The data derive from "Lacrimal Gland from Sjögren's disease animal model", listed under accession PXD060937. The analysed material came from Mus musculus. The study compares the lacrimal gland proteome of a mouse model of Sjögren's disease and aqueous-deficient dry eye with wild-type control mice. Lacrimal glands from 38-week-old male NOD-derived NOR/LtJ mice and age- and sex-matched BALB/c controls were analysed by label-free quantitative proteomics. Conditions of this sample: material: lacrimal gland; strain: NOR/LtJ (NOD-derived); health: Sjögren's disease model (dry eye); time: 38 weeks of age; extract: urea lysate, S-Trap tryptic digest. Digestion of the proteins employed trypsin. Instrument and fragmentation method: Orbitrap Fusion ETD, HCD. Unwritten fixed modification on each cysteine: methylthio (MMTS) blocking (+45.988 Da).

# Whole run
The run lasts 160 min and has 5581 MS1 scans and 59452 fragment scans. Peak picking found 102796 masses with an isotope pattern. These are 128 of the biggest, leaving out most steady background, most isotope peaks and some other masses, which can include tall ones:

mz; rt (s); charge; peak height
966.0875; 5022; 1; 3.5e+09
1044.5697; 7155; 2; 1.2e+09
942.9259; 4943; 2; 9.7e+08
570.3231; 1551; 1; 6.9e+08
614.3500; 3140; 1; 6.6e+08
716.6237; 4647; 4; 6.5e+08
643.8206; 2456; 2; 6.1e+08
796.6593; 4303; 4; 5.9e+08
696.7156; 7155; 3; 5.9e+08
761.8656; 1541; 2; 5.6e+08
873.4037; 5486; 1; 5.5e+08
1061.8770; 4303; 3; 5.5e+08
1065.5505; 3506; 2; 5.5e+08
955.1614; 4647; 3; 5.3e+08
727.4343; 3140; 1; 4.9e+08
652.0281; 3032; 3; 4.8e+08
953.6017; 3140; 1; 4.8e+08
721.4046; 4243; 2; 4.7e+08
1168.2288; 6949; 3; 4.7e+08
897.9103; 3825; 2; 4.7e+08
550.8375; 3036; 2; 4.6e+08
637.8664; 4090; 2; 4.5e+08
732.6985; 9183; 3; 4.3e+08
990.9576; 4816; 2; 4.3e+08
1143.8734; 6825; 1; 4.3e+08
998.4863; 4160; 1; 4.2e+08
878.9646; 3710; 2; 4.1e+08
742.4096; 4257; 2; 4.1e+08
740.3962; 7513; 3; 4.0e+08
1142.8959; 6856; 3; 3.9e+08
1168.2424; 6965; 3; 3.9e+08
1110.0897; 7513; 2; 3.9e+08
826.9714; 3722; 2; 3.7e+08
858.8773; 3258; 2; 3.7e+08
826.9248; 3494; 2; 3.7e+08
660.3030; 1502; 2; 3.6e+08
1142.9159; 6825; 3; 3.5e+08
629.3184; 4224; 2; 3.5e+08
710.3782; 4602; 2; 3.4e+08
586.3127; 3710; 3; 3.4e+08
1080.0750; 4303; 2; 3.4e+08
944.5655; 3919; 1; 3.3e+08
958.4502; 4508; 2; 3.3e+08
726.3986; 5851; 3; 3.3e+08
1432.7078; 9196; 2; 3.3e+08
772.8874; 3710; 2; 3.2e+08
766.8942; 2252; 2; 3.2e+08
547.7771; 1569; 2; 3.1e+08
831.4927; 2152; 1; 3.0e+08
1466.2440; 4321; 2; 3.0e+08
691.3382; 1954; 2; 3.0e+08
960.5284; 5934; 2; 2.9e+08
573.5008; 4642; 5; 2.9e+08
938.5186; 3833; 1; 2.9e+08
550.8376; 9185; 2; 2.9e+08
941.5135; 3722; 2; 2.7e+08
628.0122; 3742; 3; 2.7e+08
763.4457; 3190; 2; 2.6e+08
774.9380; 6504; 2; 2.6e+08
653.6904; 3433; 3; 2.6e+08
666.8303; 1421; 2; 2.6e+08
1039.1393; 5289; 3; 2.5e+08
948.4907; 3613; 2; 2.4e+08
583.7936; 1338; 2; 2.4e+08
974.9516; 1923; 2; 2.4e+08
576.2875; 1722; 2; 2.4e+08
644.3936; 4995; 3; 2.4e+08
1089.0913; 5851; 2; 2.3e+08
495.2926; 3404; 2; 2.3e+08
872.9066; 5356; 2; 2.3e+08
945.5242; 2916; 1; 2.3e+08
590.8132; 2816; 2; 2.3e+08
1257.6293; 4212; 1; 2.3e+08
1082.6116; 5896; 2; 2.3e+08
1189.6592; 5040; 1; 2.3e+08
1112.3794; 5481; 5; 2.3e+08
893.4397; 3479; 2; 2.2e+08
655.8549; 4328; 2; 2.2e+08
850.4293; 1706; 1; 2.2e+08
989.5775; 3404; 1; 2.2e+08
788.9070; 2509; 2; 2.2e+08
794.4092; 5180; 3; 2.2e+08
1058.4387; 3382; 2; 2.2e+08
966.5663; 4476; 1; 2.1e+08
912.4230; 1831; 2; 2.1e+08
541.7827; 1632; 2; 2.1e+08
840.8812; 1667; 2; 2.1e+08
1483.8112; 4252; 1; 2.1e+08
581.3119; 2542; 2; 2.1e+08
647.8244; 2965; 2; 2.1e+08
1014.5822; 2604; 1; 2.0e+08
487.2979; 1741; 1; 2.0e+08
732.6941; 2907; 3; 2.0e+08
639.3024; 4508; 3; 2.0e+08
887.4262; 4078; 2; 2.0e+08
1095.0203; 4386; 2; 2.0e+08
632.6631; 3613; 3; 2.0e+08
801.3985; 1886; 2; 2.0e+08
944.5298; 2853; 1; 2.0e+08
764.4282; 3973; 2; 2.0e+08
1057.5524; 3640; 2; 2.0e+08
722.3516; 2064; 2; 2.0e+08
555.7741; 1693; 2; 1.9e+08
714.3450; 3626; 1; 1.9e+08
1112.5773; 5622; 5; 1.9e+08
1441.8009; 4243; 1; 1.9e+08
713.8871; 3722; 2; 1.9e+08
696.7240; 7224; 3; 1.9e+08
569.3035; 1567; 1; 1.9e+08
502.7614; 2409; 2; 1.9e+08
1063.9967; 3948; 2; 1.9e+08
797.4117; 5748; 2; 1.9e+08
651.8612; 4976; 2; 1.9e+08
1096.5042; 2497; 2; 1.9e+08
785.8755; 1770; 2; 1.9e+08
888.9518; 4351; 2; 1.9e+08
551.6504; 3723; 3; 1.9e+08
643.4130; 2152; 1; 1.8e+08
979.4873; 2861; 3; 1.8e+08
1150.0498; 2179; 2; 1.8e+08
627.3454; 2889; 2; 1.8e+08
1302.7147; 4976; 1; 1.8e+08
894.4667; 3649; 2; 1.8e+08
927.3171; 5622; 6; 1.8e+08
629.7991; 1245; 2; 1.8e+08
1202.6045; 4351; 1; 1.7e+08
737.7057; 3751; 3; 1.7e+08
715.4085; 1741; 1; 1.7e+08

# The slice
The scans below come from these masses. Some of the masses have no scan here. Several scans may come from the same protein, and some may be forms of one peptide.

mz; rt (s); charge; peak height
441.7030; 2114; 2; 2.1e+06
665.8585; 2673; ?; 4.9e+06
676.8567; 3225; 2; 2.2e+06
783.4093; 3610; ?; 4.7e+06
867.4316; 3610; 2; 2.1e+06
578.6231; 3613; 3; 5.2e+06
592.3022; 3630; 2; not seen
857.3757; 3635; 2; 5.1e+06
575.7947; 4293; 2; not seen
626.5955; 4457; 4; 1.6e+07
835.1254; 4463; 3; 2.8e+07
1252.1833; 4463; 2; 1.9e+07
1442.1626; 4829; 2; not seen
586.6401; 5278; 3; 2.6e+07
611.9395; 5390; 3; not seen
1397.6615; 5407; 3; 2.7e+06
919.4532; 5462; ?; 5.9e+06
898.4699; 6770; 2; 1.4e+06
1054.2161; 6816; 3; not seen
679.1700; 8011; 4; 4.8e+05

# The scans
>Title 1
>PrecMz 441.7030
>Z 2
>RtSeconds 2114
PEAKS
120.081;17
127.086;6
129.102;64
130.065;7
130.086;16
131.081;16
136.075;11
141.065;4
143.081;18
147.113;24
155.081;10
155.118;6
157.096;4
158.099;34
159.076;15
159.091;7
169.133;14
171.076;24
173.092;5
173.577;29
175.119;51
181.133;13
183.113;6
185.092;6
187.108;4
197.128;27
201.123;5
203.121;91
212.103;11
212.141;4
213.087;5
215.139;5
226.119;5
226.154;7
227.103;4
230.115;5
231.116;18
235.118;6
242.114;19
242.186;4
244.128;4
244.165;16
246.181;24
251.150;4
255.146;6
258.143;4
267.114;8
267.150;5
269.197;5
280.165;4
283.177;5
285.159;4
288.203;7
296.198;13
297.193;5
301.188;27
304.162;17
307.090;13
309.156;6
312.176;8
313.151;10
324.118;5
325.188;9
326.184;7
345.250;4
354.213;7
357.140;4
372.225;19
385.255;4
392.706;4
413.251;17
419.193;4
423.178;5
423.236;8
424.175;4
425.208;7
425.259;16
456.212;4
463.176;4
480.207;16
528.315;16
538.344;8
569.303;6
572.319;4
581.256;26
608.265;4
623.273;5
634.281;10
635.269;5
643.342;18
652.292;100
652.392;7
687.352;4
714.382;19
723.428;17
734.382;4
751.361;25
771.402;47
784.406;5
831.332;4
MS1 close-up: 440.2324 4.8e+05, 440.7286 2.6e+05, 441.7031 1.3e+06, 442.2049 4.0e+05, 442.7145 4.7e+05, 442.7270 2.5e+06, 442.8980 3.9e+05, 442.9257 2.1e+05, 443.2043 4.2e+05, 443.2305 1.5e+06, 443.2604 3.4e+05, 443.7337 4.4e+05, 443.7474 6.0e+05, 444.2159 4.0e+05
Interpretation: MVATGVCR, probability 0.99
Ion assignments: 652.292 = y_6, 203.121 = a_2, 175.119 = y_1, 581.256 = y_5, 751.361 = y_7, 231.116 = b_2, 480.207 = y_4, 307.090 = y_2-NH3, 212.103 = internal-ATG-H2O, 634.281 = y_6-H2O, 324.118 = y_2, 635.269 = y_6-NH3, 230.115 = internal-ATG, 423.178 = y_3, 258.143 = internal-TGV, 463.176 = y_4-NH3

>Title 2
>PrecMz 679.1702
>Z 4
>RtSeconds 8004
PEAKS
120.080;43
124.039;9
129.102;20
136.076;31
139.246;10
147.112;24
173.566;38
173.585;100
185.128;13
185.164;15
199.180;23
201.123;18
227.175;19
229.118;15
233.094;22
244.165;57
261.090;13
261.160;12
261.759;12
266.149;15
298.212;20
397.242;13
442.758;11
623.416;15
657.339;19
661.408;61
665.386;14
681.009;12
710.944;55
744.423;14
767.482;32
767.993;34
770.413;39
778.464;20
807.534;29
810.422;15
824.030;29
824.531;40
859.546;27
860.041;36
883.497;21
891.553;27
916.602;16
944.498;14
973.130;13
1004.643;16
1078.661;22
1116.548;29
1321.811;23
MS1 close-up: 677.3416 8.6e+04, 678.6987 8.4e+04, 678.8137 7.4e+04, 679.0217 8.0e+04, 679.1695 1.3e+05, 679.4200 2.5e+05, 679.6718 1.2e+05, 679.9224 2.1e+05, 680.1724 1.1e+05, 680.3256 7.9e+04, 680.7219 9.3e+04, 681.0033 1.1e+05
Interpretation: MEPSVLLLLALLVGFLLLLARGHPK, probability 0.99
Ion assignments: 661.408 = y_12++, 244.165 = y_2, 710.944 = y_13++, 120.080 = immonium F, 824.531 = y_15++ 13C, 770.413 = b_7, 860.041 = y_16++ 13C, 767.482 = y_14++, 824.030 = y_15++, 859.546 = y_16++, 891.553 = y_8, 147.112 = y_1, 199.180 = internal-LL-CO, 1321.811 = y_12, 233.094 = a_2, 883.497 = b_8, 778.464 = y_7, 298.212 = internal-LLA, 129.102 = y_1-H2O, 227.175 = internal-LL, 1004.643 = y_9, 623.416 = internal-PSVLLL, 665.386 = y_6, 261.090 = b_2, 185.128 = internal-LA, 397.242 = internal-PSVL, 261.160 = internal-FL

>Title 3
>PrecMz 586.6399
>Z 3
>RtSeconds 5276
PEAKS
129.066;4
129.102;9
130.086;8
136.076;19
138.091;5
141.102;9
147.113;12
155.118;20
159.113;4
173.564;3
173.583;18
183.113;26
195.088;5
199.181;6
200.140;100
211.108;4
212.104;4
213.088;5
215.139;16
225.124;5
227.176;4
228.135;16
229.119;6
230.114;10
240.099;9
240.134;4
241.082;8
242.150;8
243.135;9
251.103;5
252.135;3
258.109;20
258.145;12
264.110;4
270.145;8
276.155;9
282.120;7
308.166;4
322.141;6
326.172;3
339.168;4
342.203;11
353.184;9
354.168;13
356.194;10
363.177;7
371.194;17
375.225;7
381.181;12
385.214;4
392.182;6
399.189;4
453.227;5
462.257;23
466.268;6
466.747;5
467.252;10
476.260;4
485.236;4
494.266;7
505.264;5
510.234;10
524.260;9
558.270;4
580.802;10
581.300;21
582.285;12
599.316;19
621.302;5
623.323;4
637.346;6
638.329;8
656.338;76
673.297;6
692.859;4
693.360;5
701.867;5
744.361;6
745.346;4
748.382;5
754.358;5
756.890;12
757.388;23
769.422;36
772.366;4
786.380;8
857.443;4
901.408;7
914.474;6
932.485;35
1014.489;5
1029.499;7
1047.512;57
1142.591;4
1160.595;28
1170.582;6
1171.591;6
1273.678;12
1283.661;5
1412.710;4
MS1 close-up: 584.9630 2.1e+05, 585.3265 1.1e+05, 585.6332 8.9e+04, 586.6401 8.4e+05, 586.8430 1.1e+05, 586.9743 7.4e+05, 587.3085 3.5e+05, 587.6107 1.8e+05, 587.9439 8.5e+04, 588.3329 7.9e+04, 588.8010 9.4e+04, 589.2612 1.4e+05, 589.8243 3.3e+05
Interpretation: NLQELLDYIGHSVEK, probability 0.80; else NLQEILDYIGHSVEK, probability 0.15
Ion assignments (first sequence): 200.140 = a_2, 656.338 = y_6, 1047.512 = y_9, 769.422 = y_7, 932.485 = y_8, 1160.595 = y_10, 757.388 = y_13-NH3++, 462.257 = y_4, 581.300 = b_5-NH3, 258.109 = internal-QE, 136.076 = immonium Y, 599.316 = y_5, 371.194 = internal-LQE, 215.139 = internal-EL-CO, 228.135 = b_2, 147.113 = y_1, 582.285 = y_5-NH3, 1273.678 = y_11, 756.890 = y_13-H2O++, 258.145 = y_2-H2O, 342.203 = internal-LLD, 580.802 = y_10++, 356.194 = b_3, 230.114 = internal-QE-CO, 353.184 = internal-LQE-H2O, 524.260 = y_9++, 129.102 = y_1-H2O, 276.155 = y_2, 240.099 = internal-QE-H2O, 243.135 = internal-EL, 242.150 = internal-LQ, 130.086 = y_1-NH3, 638.329 = y_6-H2O, 282.120 = internal-GHS, 1029.499 = y_9-H2O, 375.225 = y_3, 229.119 = internal-LD, 914.474 = y_8-H2O, 637.346 = y_11++, 392.182 = internal-LDY, 199.181 = internal-LL-CO, 225.124 = internal-EL-H2O, 505.264 = internal-LLDY, 701.867 = y_12++, 693.360 = y_12-H2O++ 13C, 466.747 = y_8++, 195.088 = internal-GH, 264.110 = internal-GHS-H2O, 692.859 = y_12-H2O++, 339.168 = b_3-NH3, 485.236 = b_4, 211.108 = b_2-NH3, 385.214 = y_7++, 227.176 = internal-LL

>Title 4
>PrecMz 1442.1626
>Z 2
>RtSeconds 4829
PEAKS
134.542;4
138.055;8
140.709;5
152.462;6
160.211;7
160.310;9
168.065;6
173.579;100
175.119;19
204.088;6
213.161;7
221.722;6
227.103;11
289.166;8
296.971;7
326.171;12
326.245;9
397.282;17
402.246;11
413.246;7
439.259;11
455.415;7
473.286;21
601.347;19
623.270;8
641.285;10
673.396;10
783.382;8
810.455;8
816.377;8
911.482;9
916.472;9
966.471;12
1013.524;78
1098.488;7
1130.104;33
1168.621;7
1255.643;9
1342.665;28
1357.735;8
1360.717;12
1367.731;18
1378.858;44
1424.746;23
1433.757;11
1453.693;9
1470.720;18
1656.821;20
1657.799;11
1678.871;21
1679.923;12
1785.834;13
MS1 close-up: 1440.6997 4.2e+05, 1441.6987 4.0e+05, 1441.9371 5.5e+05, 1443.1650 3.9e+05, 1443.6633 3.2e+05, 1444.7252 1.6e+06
Interpretation: EGEPEVTDQLEWQSNQPWEQALNR, probability 0.99
Ion assignments: 1013.524 = y_8, 1342.665 = y_11, 473.286 = y_4, 1656.821 = y_13, 601.347 = y_5, 175.119 = y_1, 1470.720 = y_12, 1785.834 = y_14, 326.171 = internal-PEV, 402.246 = y_3, 641.285 = b_6, 1453.693 = y_12-NH3, 1255.643 = y_10, 916.472 = y_7, 623.270 = b_6-H2O, 289.166 = y_2, 1098.488 = b_10

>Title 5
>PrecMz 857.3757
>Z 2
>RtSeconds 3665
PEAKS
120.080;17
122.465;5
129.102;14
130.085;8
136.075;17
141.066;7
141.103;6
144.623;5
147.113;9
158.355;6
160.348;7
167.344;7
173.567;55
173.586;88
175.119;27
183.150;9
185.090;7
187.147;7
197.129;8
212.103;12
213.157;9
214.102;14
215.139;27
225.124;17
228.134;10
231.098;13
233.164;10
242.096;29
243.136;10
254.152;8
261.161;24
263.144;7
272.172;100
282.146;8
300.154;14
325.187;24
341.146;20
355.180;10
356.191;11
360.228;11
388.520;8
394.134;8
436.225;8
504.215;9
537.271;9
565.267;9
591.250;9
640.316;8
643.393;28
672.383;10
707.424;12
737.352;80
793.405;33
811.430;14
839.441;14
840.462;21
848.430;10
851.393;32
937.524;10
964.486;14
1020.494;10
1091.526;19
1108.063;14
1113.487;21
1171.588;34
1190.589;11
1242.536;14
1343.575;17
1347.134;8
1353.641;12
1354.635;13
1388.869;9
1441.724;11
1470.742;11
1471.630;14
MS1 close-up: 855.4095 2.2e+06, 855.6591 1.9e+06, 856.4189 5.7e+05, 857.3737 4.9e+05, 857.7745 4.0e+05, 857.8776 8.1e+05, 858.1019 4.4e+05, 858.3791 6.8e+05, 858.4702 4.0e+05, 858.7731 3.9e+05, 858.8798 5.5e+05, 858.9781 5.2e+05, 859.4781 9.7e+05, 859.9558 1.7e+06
Interpretation: ELGATECINPQDYSK, probability 0.99
Ion assignments: 737.352 = y_6, 851.393 = y_7, 215.139 = a_2, 325.187 = internal-INP, 1113.487 = y_9, 341.146 = internal-PQD, 136.075 = immonium Y, 1343.575 = y_11, 225.124 = b_2-H2O, 1471.630 = y_13, 129.102 = y_1-H2O, 964.486 = y_8, 300.154 = b_3, 1242.536 = y_10, 243.136 = b_2, 147.113 = y_1, 591.250 = internal-PQDYS, 504.215 = internal-PQDY, 282.146 = b_3-H2O, 130.085 = y_1-NH3

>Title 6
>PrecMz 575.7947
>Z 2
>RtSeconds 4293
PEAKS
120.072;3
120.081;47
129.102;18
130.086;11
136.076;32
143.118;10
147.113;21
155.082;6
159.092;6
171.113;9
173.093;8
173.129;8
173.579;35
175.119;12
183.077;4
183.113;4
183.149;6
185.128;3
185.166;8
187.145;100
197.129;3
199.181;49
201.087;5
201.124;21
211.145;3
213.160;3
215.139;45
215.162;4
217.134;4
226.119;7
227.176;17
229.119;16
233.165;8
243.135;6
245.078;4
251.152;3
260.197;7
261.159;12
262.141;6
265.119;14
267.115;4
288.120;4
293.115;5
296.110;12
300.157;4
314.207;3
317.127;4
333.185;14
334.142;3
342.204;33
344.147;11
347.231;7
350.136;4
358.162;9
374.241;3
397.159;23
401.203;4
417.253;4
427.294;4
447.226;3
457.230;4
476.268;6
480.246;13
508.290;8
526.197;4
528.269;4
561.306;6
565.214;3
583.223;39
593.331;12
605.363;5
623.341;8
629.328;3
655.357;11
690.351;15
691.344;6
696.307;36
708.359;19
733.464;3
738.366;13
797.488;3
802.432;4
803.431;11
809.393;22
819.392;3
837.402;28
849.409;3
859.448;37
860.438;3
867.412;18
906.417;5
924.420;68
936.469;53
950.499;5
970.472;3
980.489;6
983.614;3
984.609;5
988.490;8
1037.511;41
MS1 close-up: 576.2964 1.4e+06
Interpretation: ILDILGETCK, probability 0.99
Ion assignments: 924.420 = y_8, 199.181 = a_2, 1037.511 = y_9, 583.223 = y_5, 696.307 = y_6, 342.204 = b_3, 397.159 = y_3, 809.393 = y_7, 147.113 = y_1, 129.102 = y_1-H2O, 227.176 = b_2, 296.110 = y_2, 130.086 = y_1-NH3, 906.417 = y_8-H2O, 526.197 = y_4, 300.157 = internal-LGE, 288.120 = internal-GET, 401.203 = internal-LGET, 565.214 = y_5-H2O, 314.207 = a_3
Probable co-eluting peptide: IEDGVPQHLVLFLGGK/3 at m/z 574.66, with 243.135 = b_2, 261.159 = y_3, 358.162 = b_3, 374.241 = y_4, 733.464 = y_7

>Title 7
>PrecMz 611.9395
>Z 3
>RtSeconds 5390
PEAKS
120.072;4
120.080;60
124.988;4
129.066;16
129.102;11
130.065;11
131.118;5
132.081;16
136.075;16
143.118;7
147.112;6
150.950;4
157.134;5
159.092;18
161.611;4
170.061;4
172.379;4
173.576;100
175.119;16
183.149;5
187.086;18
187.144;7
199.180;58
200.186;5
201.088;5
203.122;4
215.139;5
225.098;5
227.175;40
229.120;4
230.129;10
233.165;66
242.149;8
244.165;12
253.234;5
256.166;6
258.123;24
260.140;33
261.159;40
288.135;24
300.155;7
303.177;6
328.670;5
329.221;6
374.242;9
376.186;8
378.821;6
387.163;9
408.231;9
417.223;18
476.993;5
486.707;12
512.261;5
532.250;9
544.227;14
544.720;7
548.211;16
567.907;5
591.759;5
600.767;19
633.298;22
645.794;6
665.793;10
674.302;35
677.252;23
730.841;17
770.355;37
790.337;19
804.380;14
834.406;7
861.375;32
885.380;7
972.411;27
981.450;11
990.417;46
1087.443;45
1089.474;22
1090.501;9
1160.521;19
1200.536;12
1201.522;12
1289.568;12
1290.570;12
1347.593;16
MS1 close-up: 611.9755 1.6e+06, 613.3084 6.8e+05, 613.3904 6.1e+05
Interpretation: TWAWEAVEALESHCR, probability 0.99
Ion assignments: 990.417 = y_8, 674.302 = b_5, 260.140 = a_2, 861.375 = y_7, 972.411 = y_8-H2O, 288.135 = b_2, 677.252 = y_5, 1089.474 = y_9, 790.337 = y_6, 1160.521 = y_10, 159.092 = immonium W, 175.119 = y_1, 548.211 = y_4, 486.707 = y_8-H2O++, 1290.570 = y_11 13C, 1289.568 = y_11, 387.163 = y_6-NH3++, 300.155 = internal-EAV
Probable co-eluting peptide: ILFIFIDSDHTDNQR/3 at m/z 611.97, with 227.175 = b_2, 303.177 = y_2, 374.242 = b_3, 417.223 = y_3, 532.250 = y_4, 633.298 = y_5, 770.355 = y_6, 885.380 = y_7, 1087.443 = y_9, 1200.536 = y_10, 1347.593 = y_11

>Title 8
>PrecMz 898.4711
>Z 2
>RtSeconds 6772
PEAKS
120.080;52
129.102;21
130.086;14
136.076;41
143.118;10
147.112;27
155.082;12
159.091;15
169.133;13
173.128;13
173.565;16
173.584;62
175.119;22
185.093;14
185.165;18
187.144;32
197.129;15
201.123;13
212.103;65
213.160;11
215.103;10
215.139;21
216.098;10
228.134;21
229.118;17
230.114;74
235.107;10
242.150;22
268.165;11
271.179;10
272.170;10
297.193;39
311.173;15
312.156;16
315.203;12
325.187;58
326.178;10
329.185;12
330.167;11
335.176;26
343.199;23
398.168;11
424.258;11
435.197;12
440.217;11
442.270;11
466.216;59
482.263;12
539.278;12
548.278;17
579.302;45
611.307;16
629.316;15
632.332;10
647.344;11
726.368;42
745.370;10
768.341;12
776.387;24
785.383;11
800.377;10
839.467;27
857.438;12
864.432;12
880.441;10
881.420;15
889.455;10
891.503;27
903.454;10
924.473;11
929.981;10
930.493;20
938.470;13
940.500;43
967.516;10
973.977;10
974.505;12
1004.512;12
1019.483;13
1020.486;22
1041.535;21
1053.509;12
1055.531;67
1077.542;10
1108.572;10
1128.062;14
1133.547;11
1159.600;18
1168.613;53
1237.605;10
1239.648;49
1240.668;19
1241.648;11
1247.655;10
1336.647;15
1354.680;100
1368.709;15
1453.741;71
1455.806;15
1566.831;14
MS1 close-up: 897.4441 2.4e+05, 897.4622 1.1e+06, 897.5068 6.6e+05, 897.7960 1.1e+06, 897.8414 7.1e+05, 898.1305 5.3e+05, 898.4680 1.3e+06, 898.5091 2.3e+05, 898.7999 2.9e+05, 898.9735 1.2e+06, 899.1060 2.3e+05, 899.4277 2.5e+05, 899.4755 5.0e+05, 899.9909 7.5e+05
Interpretation: GATIVDALDTLFIMGMK, probability 0.99
Ion assignments: 1354.680 = y_12, 230.114 = b_3, 1453.741 = y_13, 1055.531 = y_9, 212.103 = b_3-H2O, 466.216 = y_4, 325.187 = b_4-H2O, 1168.613 = y_10, 120.080 = immonium F, 1239.648 = y_11, 579.302 = y_5, 940.500 = y_8, 726.368 = y_6, 187.144 = internal-TI-CO, 147.112 = y_1, 335.176 = y_3, 343.199 = b_4, 129.102 = y_1-H2O, 215.139 = internal-TI, 185.165 = internal-IV-CO, 229.118 = internal-LD, 312.156 = internal-LDT-H2O, 197.129 = internal-TI-H2O, 130.086 = y_1-NH3, 1566.831 = y_14, 201.123 = internal-LD-CO, 539.278 = b_6-H2O, 315.203 = a_4, 330.167 = internal-LDT, 213.160 = internal-IV, 442.270 = b_5, 424.258 = b_5-H2O, 215.103 = internal-VD

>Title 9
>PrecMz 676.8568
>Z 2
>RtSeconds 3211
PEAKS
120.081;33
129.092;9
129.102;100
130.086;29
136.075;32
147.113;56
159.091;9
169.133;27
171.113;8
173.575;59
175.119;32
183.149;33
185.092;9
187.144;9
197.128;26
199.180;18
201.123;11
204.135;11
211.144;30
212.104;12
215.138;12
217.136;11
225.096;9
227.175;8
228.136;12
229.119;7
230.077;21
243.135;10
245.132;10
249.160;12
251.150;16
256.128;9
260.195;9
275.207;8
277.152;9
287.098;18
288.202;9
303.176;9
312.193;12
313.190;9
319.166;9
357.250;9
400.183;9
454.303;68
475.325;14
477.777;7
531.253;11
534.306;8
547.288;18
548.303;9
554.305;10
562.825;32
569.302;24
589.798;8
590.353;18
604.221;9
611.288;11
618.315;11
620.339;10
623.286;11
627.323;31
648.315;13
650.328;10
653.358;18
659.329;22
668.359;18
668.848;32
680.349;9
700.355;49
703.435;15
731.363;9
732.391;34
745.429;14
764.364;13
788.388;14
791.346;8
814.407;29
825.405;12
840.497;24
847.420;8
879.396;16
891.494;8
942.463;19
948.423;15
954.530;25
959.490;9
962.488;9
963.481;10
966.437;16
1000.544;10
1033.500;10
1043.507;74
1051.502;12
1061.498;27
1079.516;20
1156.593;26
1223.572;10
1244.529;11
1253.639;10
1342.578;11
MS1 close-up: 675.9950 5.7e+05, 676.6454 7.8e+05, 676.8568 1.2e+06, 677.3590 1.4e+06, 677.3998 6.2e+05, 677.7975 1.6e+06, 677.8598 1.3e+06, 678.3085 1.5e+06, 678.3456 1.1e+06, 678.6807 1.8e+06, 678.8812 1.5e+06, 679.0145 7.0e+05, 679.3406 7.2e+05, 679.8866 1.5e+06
Interpretation: VPITQNPCPPLK, probability 0.99
Ion assignments: 129.102 = y_1-H2O, 1043.507 = y_9, 454.303 = y_4, 147.113 = y_1, 700.355 = y_6, 732.391 = b_7-H2O, 627.323 = y_11++, 814.407 = y_7, 130.086 = y_1-NH3, 169.133 = a_2, 197.128 = b_2, 1156.593 = y_10, 942.463 = y_8, 653.358 = b_6, 312.193 = internal-PIT, 618.315 = y_11-H2O++, 1253.639 = y_11, 357.250 = y_3, 260.195 = y_2

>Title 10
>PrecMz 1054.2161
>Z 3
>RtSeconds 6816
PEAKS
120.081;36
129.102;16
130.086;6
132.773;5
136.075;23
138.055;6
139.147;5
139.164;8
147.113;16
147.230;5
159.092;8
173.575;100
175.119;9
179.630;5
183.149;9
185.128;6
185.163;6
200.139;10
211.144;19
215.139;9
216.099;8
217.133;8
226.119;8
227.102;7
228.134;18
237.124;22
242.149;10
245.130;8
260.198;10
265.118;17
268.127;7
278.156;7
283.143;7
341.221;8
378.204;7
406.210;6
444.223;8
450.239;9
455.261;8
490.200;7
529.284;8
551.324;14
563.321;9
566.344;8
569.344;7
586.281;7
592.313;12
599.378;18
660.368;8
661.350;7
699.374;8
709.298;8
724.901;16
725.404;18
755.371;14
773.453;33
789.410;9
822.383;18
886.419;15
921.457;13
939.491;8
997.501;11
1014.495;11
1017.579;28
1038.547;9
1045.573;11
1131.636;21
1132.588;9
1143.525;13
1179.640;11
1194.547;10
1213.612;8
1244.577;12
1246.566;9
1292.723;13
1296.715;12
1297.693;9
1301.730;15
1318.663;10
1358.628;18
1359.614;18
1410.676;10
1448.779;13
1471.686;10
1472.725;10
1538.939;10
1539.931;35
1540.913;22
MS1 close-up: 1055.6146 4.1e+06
Interpretation: LPPGPTPLPFIGNFLQLNTEQMYNSLMK, probability 0.99
Ion assignments: 120.081 = immonium F, 773.453 = b_8, 1017.579 = b_10, 136.075 = immonium Y, 211.144 = b_2, 1358.628 = y_11, 129.102 = y_1-H2O, 147.113 = y_1, 1301.730 = b_13, 886.419 = y_7, 755.371 = y_6, 1448.779 = b_14, 921.457 = y_15-H2O++, 1143.525 = y_9, 592.313 = y_5, 1244.577 = y_10, 1471.686 = y_12, 183.149 = a_2, 563.321 = b_6, 660.368 = b_7, 278.156 = y_2, 490.200 = internal-TEQM, 130.086 = y_1-NH3

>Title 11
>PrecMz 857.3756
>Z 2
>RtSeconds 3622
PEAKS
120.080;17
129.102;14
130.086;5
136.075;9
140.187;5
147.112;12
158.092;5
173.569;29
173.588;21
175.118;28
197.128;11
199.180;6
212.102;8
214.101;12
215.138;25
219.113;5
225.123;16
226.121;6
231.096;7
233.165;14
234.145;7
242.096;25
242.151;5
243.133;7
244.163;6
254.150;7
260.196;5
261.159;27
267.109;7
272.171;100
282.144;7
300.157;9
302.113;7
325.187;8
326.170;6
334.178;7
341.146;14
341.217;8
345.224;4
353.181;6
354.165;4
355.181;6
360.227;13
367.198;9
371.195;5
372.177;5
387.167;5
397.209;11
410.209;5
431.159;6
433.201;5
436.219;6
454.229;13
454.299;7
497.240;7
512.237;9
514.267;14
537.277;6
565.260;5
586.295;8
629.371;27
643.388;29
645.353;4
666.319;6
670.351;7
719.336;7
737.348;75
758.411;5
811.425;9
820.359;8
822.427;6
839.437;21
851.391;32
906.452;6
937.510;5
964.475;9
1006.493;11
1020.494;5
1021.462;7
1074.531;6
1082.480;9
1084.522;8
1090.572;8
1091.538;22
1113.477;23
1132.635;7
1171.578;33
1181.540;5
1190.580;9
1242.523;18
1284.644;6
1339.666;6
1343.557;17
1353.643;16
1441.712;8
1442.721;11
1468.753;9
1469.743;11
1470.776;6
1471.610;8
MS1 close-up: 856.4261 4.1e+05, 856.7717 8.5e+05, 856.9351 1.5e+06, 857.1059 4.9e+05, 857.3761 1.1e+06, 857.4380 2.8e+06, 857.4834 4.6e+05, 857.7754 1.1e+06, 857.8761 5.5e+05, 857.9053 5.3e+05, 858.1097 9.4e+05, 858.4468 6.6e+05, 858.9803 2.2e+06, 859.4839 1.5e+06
The same precursor as scan 5. Shared peaks include that scan's y_1, y_6, y_7, y_8, y_9, y_10, y_11 and y_13.
Interpretation: ELGATECINPQDYSK, probability 0.99
Ion assignments: 737.348 = y_6, 851.391 = y_7, 215.138 = a_2, 1113.477 = y_9, 1242.523 = y_10, 1343.557 = y_11, 225.123 = b_2-H2O, 341.146 = internal-PQD, 129.102 = y_1-H2O, 454.229 = b_5-H2O, 147.112 = y_1, 397.209 = y_3, 136.075 = immonium Y, 512.237 = y_4, 300.157 = b_3, 964.475 = y_8, 325.187 = internal-INP, 1471.610 = y_13, 719.336 = y_6-H2O, 234.145 = y_2, 243.133 = b_2, 282.144 = b_3-H2O, 353.181 = b_4-H2O, 242.151 = internal-LGA, 130.086 = y_1-NH3, 371.195 = b_4

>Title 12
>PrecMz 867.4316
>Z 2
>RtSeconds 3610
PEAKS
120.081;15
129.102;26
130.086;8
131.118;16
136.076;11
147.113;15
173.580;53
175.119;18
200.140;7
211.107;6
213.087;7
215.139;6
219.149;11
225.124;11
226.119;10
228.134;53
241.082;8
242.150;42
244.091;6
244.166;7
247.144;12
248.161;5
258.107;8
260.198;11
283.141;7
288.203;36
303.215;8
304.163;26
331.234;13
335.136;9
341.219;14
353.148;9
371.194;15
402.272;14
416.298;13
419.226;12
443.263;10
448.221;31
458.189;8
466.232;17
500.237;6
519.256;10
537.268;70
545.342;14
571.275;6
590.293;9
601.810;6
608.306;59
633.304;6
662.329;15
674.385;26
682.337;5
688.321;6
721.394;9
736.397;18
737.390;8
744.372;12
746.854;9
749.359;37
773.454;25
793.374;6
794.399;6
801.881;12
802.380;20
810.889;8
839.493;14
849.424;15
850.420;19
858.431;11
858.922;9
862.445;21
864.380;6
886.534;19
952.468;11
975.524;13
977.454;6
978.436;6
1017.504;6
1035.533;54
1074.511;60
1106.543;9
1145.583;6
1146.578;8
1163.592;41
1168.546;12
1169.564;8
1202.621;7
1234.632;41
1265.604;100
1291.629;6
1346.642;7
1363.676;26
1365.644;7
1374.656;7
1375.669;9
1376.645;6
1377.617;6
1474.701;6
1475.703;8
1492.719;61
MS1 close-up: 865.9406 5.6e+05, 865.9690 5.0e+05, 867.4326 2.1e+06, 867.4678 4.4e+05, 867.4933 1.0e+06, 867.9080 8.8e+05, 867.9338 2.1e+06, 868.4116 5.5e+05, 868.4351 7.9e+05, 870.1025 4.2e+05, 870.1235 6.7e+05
Interpretation: IQEEAQCLVEELRK, probability 0.99
Ion assignments: 1492.719 = y_12, 1035.533 = y_8, 242.150 = b_2, 1163.592 = y_9, 1234.632 = y_10, 1363.676 = y_11, 129.102 = y_1-H2O, 674.385 = y_5, 773.454 = y_6, 802.380 = y_13-NH3++, 886.534 = y_7, 371.194 = b_3, 147.113 = y_1, 545.342 = y_4, 416.298 = y_3, 801.881 = y_13-H2O++, 225.124 = b_2-NH3, 858.431 = prec-H2O++, 858.922 = prec-NH3++, 746.854 = y_12++, 1475.703 = y_12-NH3, 458.189 = internal-QEEA, 1146.578 = y_9-NH3, 303.215 = y_2, 130.086 = y_1-NH3, 810.889 = y_13++, 1346.642 = y_11-NH3, 1474.701 = y_12-H2O, 500.237 = b_4, 571.275 = b_5, 1145.583 = y_9-H2O, 682.337 = y_11++

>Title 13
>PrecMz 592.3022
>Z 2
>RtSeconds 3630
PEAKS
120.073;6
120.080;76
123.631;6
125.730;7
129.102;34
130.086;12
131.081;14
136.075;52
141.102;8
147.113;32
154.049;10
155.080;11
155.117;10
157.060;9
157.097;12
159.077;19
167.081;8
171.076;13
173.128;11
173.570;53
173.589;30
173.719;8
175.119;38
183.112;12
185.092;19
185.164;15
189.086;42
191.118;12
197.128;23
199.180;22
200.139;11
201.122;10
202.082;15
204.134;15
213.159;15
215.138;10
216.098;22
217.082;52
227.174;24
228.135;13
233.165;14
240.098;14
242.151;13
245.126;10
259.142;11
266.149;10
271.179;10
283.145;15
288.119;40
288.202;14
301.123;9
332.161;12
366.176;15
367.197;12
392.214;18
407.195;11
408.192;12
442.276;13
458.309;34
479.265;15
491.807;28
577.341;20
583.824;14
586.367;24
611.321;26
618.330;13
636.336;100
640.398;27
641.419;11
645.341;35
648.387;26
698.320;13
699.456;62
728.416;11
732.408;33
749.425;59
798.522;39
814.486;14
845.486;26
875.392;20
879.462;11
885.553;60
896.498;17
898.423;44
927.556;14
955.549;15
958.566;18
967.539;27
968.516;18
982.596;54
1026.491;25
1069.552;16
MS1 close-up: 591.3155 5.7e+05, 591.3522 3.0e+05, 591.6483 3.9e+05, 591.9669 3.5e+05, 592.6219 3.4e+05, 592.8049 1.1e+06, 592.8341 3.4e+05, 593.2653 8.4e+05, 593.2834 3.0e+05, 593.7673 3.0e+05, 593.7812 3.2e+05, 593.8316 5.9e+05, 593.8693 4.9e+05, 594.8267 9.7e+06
Interpretation: SEAFLPFSTGK, probability 0.99
Ion assignments: 636.336 = y_6, 120.080 = immonium F, 749.425 = y_7, 217.082 = b_2, 189.086 = a_2, 288.119 = b_3, 129.102 = y_1-H2O, 147.113 = y_1, 392.214 = y_4, 896.498 = y_8, 204.134 = y_2, 618.330 = y_6-H2O, 130.086 = y_1-NH3, 332.161 = internal-PFS, 879.462 = y_8-NH3

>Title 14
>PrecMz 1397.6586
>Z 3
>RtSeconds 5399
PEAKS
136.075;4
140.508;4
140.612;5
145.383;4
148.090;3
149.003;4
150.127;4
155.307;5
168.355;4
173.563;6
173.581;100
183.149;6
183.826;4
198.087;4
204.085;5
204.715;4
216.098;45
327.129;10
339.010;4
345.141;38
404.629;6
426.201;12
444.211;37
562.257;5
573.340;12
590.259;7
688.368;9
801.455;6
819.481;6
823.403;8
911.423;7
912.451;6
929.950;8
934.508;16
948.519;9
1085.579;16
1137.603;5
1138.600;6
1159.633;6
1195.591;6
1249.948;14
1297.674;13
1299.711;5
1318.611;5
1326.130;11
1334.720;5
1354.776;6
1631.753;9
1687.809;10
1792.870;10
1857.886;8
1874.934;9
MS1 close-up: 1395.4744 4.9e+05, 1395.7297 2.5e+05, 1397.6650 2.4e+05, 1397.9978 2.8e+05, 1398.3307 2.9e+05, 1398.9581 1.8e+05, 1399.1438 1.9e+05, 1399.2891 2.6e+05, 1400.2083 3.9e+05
Interpretation: NTEVYPILSSALHDPQ(+0.98)YFEQPDSFNPDHFLDANGALK, probability 0.45; else NTEVYPILSSALHDPQYFEQ(+0.98)PDSFNPDHFLDANGALK, probability 0.35; else something unlisted, probability 0.20
Ion assignments (first sequence): 216.098 = b_2, 345.141 = b_3, 444.211 = b_4, 1085.579 = y_10, 1297.674 = y_12, 573.340 = y_6, 426.201 = b_4-H2O, 1326.130 = y_23++, 327.129 = b_3-H2O, 1687.809 = y_30++, 1792.870 = y_32++, 948.519 = y_9, 688.368 = y_7, 1857.886 = y_17, 823.403 = y_15++, 590.259 = b_5-NH3, 801.455 = y_8, 198.087 = b_2-H2O, 136.075 = immonium Y

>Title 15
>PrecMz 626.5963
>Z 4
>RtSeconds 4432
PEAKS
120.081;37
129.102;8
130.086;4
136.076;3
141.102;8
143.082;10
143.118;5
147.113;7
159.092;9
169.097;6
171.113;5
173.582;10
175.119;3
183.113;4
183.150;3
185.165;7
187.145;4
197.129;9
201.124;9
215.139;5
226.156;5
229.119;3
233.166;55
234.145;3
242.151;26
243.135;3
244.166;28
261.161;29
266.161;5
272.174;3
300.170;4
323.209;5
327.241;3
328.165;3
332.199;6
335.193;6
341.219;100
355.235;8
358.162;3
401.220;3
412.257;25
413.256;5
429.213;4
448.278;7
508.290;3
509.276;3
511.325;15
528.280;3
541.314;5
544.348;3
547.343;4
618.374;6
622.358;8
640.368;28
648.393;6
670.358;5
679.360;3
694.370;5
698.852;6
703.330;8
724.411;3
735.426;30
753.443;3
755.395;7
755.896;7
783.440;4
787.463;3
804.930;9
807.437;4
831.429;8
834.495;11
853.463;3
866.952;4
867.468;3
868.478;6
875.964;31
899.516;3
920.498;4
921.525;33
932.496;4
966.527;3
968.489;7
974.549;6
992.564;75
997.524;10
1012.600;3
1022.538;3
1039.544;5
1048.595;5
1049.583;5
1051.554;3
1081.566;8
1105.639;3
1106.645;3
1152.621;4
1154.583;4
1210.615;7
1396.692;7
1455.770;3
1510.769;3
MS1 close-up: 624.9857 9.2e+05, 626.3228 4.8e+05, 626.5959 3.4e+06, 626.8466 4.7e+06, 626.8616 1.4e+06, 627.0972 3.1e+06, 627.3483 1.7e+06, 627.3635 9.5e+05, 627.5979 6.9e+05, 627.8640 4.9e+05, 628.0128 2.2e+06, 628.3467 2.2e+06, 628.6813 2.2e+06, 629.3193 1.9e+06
Interpretation: AAVLWELHKPFTIEDIEVAPPK, probability 0.99
Ion assignments: 341.219 = y_3, 120.081 = immonium F, 875.964 = b_15++, 244.166 = y_2, 640.368 = y_6, 242.151 = b_3, 412.257 = y_4, 511.325 = y_5, 997.524 = y_9, 143.082 = b_2, 197.129 = internal-TI-H2O, 201.124 = internal-DI-CO, 159.092 = immonium W, 622.358 = y_6-H2O, 129.102 = y_1-H2O, 355.235 = b_4, 141.102 = internal-AP-CO, 703.330 = internal-PFTIED, 147.113 = y_1, 169.097 = internal-AP, 868.478 = y_8, 215.139 = internal-TI, 1048.595 = b_9, 171.113 = y_3++, 323.209 = y_3-H2O, 670.358 = b_6, 266.161 = internal-HK, 226.156 = y_2-H2O, 541.314 = b_5, 920.498 = b_8, 300.170 = internal-LW, 783.440 = b_7, 932.496 = b_16++, 187.145 = internal-TI-CO, 429.213 = internal-LWE, 866.952 = b_15-H2O++, 130.086 = y_1-NH3, 243.135 = internal-EL, 272.174 = internal-LW-CO, 358.162 = internal-IED, 1455.770 = y_13, 229.119 = internal-DI, 327.241 = a_4, 528.280 = internal-VLWE, 508.290 = internal-ELHK
Probable co-eluting peptide: FLASVSTVLTSK/2 at m/z 626.86, with 234.145 = y_2, 261.161 = b_2, 332.199 = b_3, 335.193 = y_3, 448.278 = y_4, 547.343 = y_5, 648.393 = y_6, 735.426 = y_7, 834.495 = y_8, 921.525 = y_9, 992.564 = y_10

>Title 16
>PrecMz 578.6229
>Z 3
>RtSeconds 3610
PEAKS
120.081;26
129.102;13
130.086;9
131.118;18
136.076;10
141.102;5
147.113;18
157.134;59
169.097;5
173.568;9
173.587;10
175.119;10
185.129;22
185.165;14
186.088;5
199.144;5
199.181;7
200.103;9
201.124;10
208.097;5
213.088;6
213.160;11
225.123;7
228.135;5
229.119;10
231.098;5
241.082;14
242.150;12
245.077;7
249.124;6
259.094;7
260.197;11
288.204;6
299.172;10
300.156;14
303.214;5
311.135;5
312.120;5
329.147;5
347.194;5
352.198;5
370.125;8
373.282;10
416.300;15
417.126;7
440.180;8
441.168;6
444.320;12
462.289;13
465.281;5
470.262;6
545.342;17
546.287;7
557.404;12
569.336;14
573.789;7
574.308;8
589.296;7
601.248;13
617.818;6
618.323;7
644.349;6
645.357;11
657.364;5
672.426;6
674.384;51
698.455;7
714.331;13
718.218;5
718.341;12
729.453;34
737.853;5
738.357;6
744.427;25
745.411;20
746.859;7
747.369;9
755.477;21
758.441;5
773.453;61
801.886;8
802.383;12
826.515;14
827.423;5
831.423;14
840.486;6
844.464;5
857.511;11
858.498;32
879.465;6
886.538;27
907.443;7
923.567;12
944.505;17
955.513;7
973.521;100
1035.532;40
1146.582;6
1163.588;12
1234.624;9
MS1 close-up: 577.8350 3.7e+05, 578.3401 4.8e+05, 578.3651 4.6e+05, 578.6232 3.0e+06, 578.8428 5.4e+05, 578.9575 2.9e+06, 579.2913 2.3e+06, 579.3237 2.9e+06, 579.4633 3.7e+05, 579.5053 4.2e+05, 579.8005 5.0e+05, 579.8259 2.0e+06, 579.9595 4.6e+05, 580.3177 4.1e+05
The same neutral mass as scan 12, in a different charge state and at about the same time. Recurring here: that scan's y_4, y_5, y_6, y_7, y_8, y_9, y_10 and y_12++.
Interpretation: IQEEAQCLVEELRK, probability 0.99
Ion assignments: 773.453 = y_6, 674.384 = y_5, 1035.532 = y_8, 886.538 = y_7, 147.113 = y_1, 545.342 = y_4, 416.300 = y_3, 129.102 = y_1-H2O, 242.150 = b_2, 802.383 = y_13-NH3++, 1163.588 = y_9, 130.086 = y_1-NH3, 1234.624 = y_10, 801.886 = y_13-H2O++, 618.323 = y_10++ 13C, 746.859 = y_12++, 225.123 = b_2-NH3, 573.789 = y_9-NH3++, 738.357 = y_12-H2O++ 13C, 617.818 = y_10++, 303.214 = y_2, 311.135 = internal-EAQ-H2O, 737.853 = y_12-H2O++, 329.147 = internal-EAQ, 657.364 = y_5-NH3
Probable co-eluting peptide: ALDEGDIALLK/2 at m/z 579.32, with 185.129 = b_2, 260.197 = y_2, 300.156 = b_3, 373.282 = y_3, 444.320 = y_4, 557.404 = y_5, 601.248 = b_6, 672.426 = y_6, 714.331 = b_7, 729.453 = y_7, 858.498 = y_8, 973.521 = y_9

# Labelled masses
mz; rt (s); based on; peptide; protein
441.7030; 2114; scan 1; MVATGVCR; Adh1
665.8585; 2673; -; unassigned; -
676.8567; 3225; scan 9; VPITQNPCPPLK; Ig-like domain-containing protein (Q9D8L4)
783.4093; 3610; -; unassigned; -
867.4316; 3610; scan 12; IQEEAQCLVEELRK; Cyp2b10
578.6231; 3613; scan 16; IQEEAQCLVEELRK; Cyp2b10
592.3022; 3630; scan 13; SEAFLPFSTGK; a variant or close relative of Cyp2b10
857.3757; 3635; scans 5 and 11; ELGATECINPQDYSK; Adh1
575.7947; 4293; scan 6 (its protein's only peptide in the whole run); ILDILGETCK; Safb (or a close relative) (rests on one peptide)
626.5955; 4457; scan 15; AAVLWELHKPFTIEDIEVAPPK; Adh1
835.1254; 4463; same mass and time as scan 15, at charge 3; AAVLWELHKPFTIEDIEVAPPK; Adh1
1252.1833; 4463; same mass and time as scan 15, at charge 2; AAVLWELHKPFTIEDIEVAPPK; Adh1
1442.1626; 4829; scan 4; EGEPEVTDQLEWQSNQPWEQALNR; Apoe
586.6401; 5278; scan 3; NLQELLDYIGHSVEK (I or L uncertain); Cyp2b10
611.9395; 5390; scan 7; TWAWEAVEALESHCR; Man1a1
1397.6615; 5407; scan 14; NTEVYPILSSALHDPQ(+0.98)YFEQPDSFNPDHFLDANGALK (only a guess); Cyp2b10, if the peptide is right
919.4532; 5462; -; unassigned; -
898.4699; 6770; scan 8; GATIVDALDTLFIMGMK; Man1a1
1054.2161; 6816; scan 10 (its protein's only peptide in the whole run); LPPGPTPLPFIGNFLQLNTEQMYNSLMK; Cyp2a5 (rests on one peptide)
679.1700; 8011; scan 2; MEPSVLLLLALLVGFLLLLARGHPK; Cyp2b10

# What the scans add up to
- Scans 1, 5, 11 and 15: 3 peptides of Alcohol dehydrogenase 1 (Adh1, P00329). These scans cover residues 12-33, 41-48 and 235-249 of its 375 residues.
- Scans 2, 3, 12, 13 and 16: 4 peptides of Cytochrome P450 (Cyp2b10, G3X8Q9) or of its close relatives. Scan 14 may belong here too.
- Scans 7 and 8: 2 peptides of Mannosyl-oligosaccharide 1,2-alpha-mannosidase IA (Man1a1, P45700). These scans cover residues 240-256 and 568-582 of its 655 residues.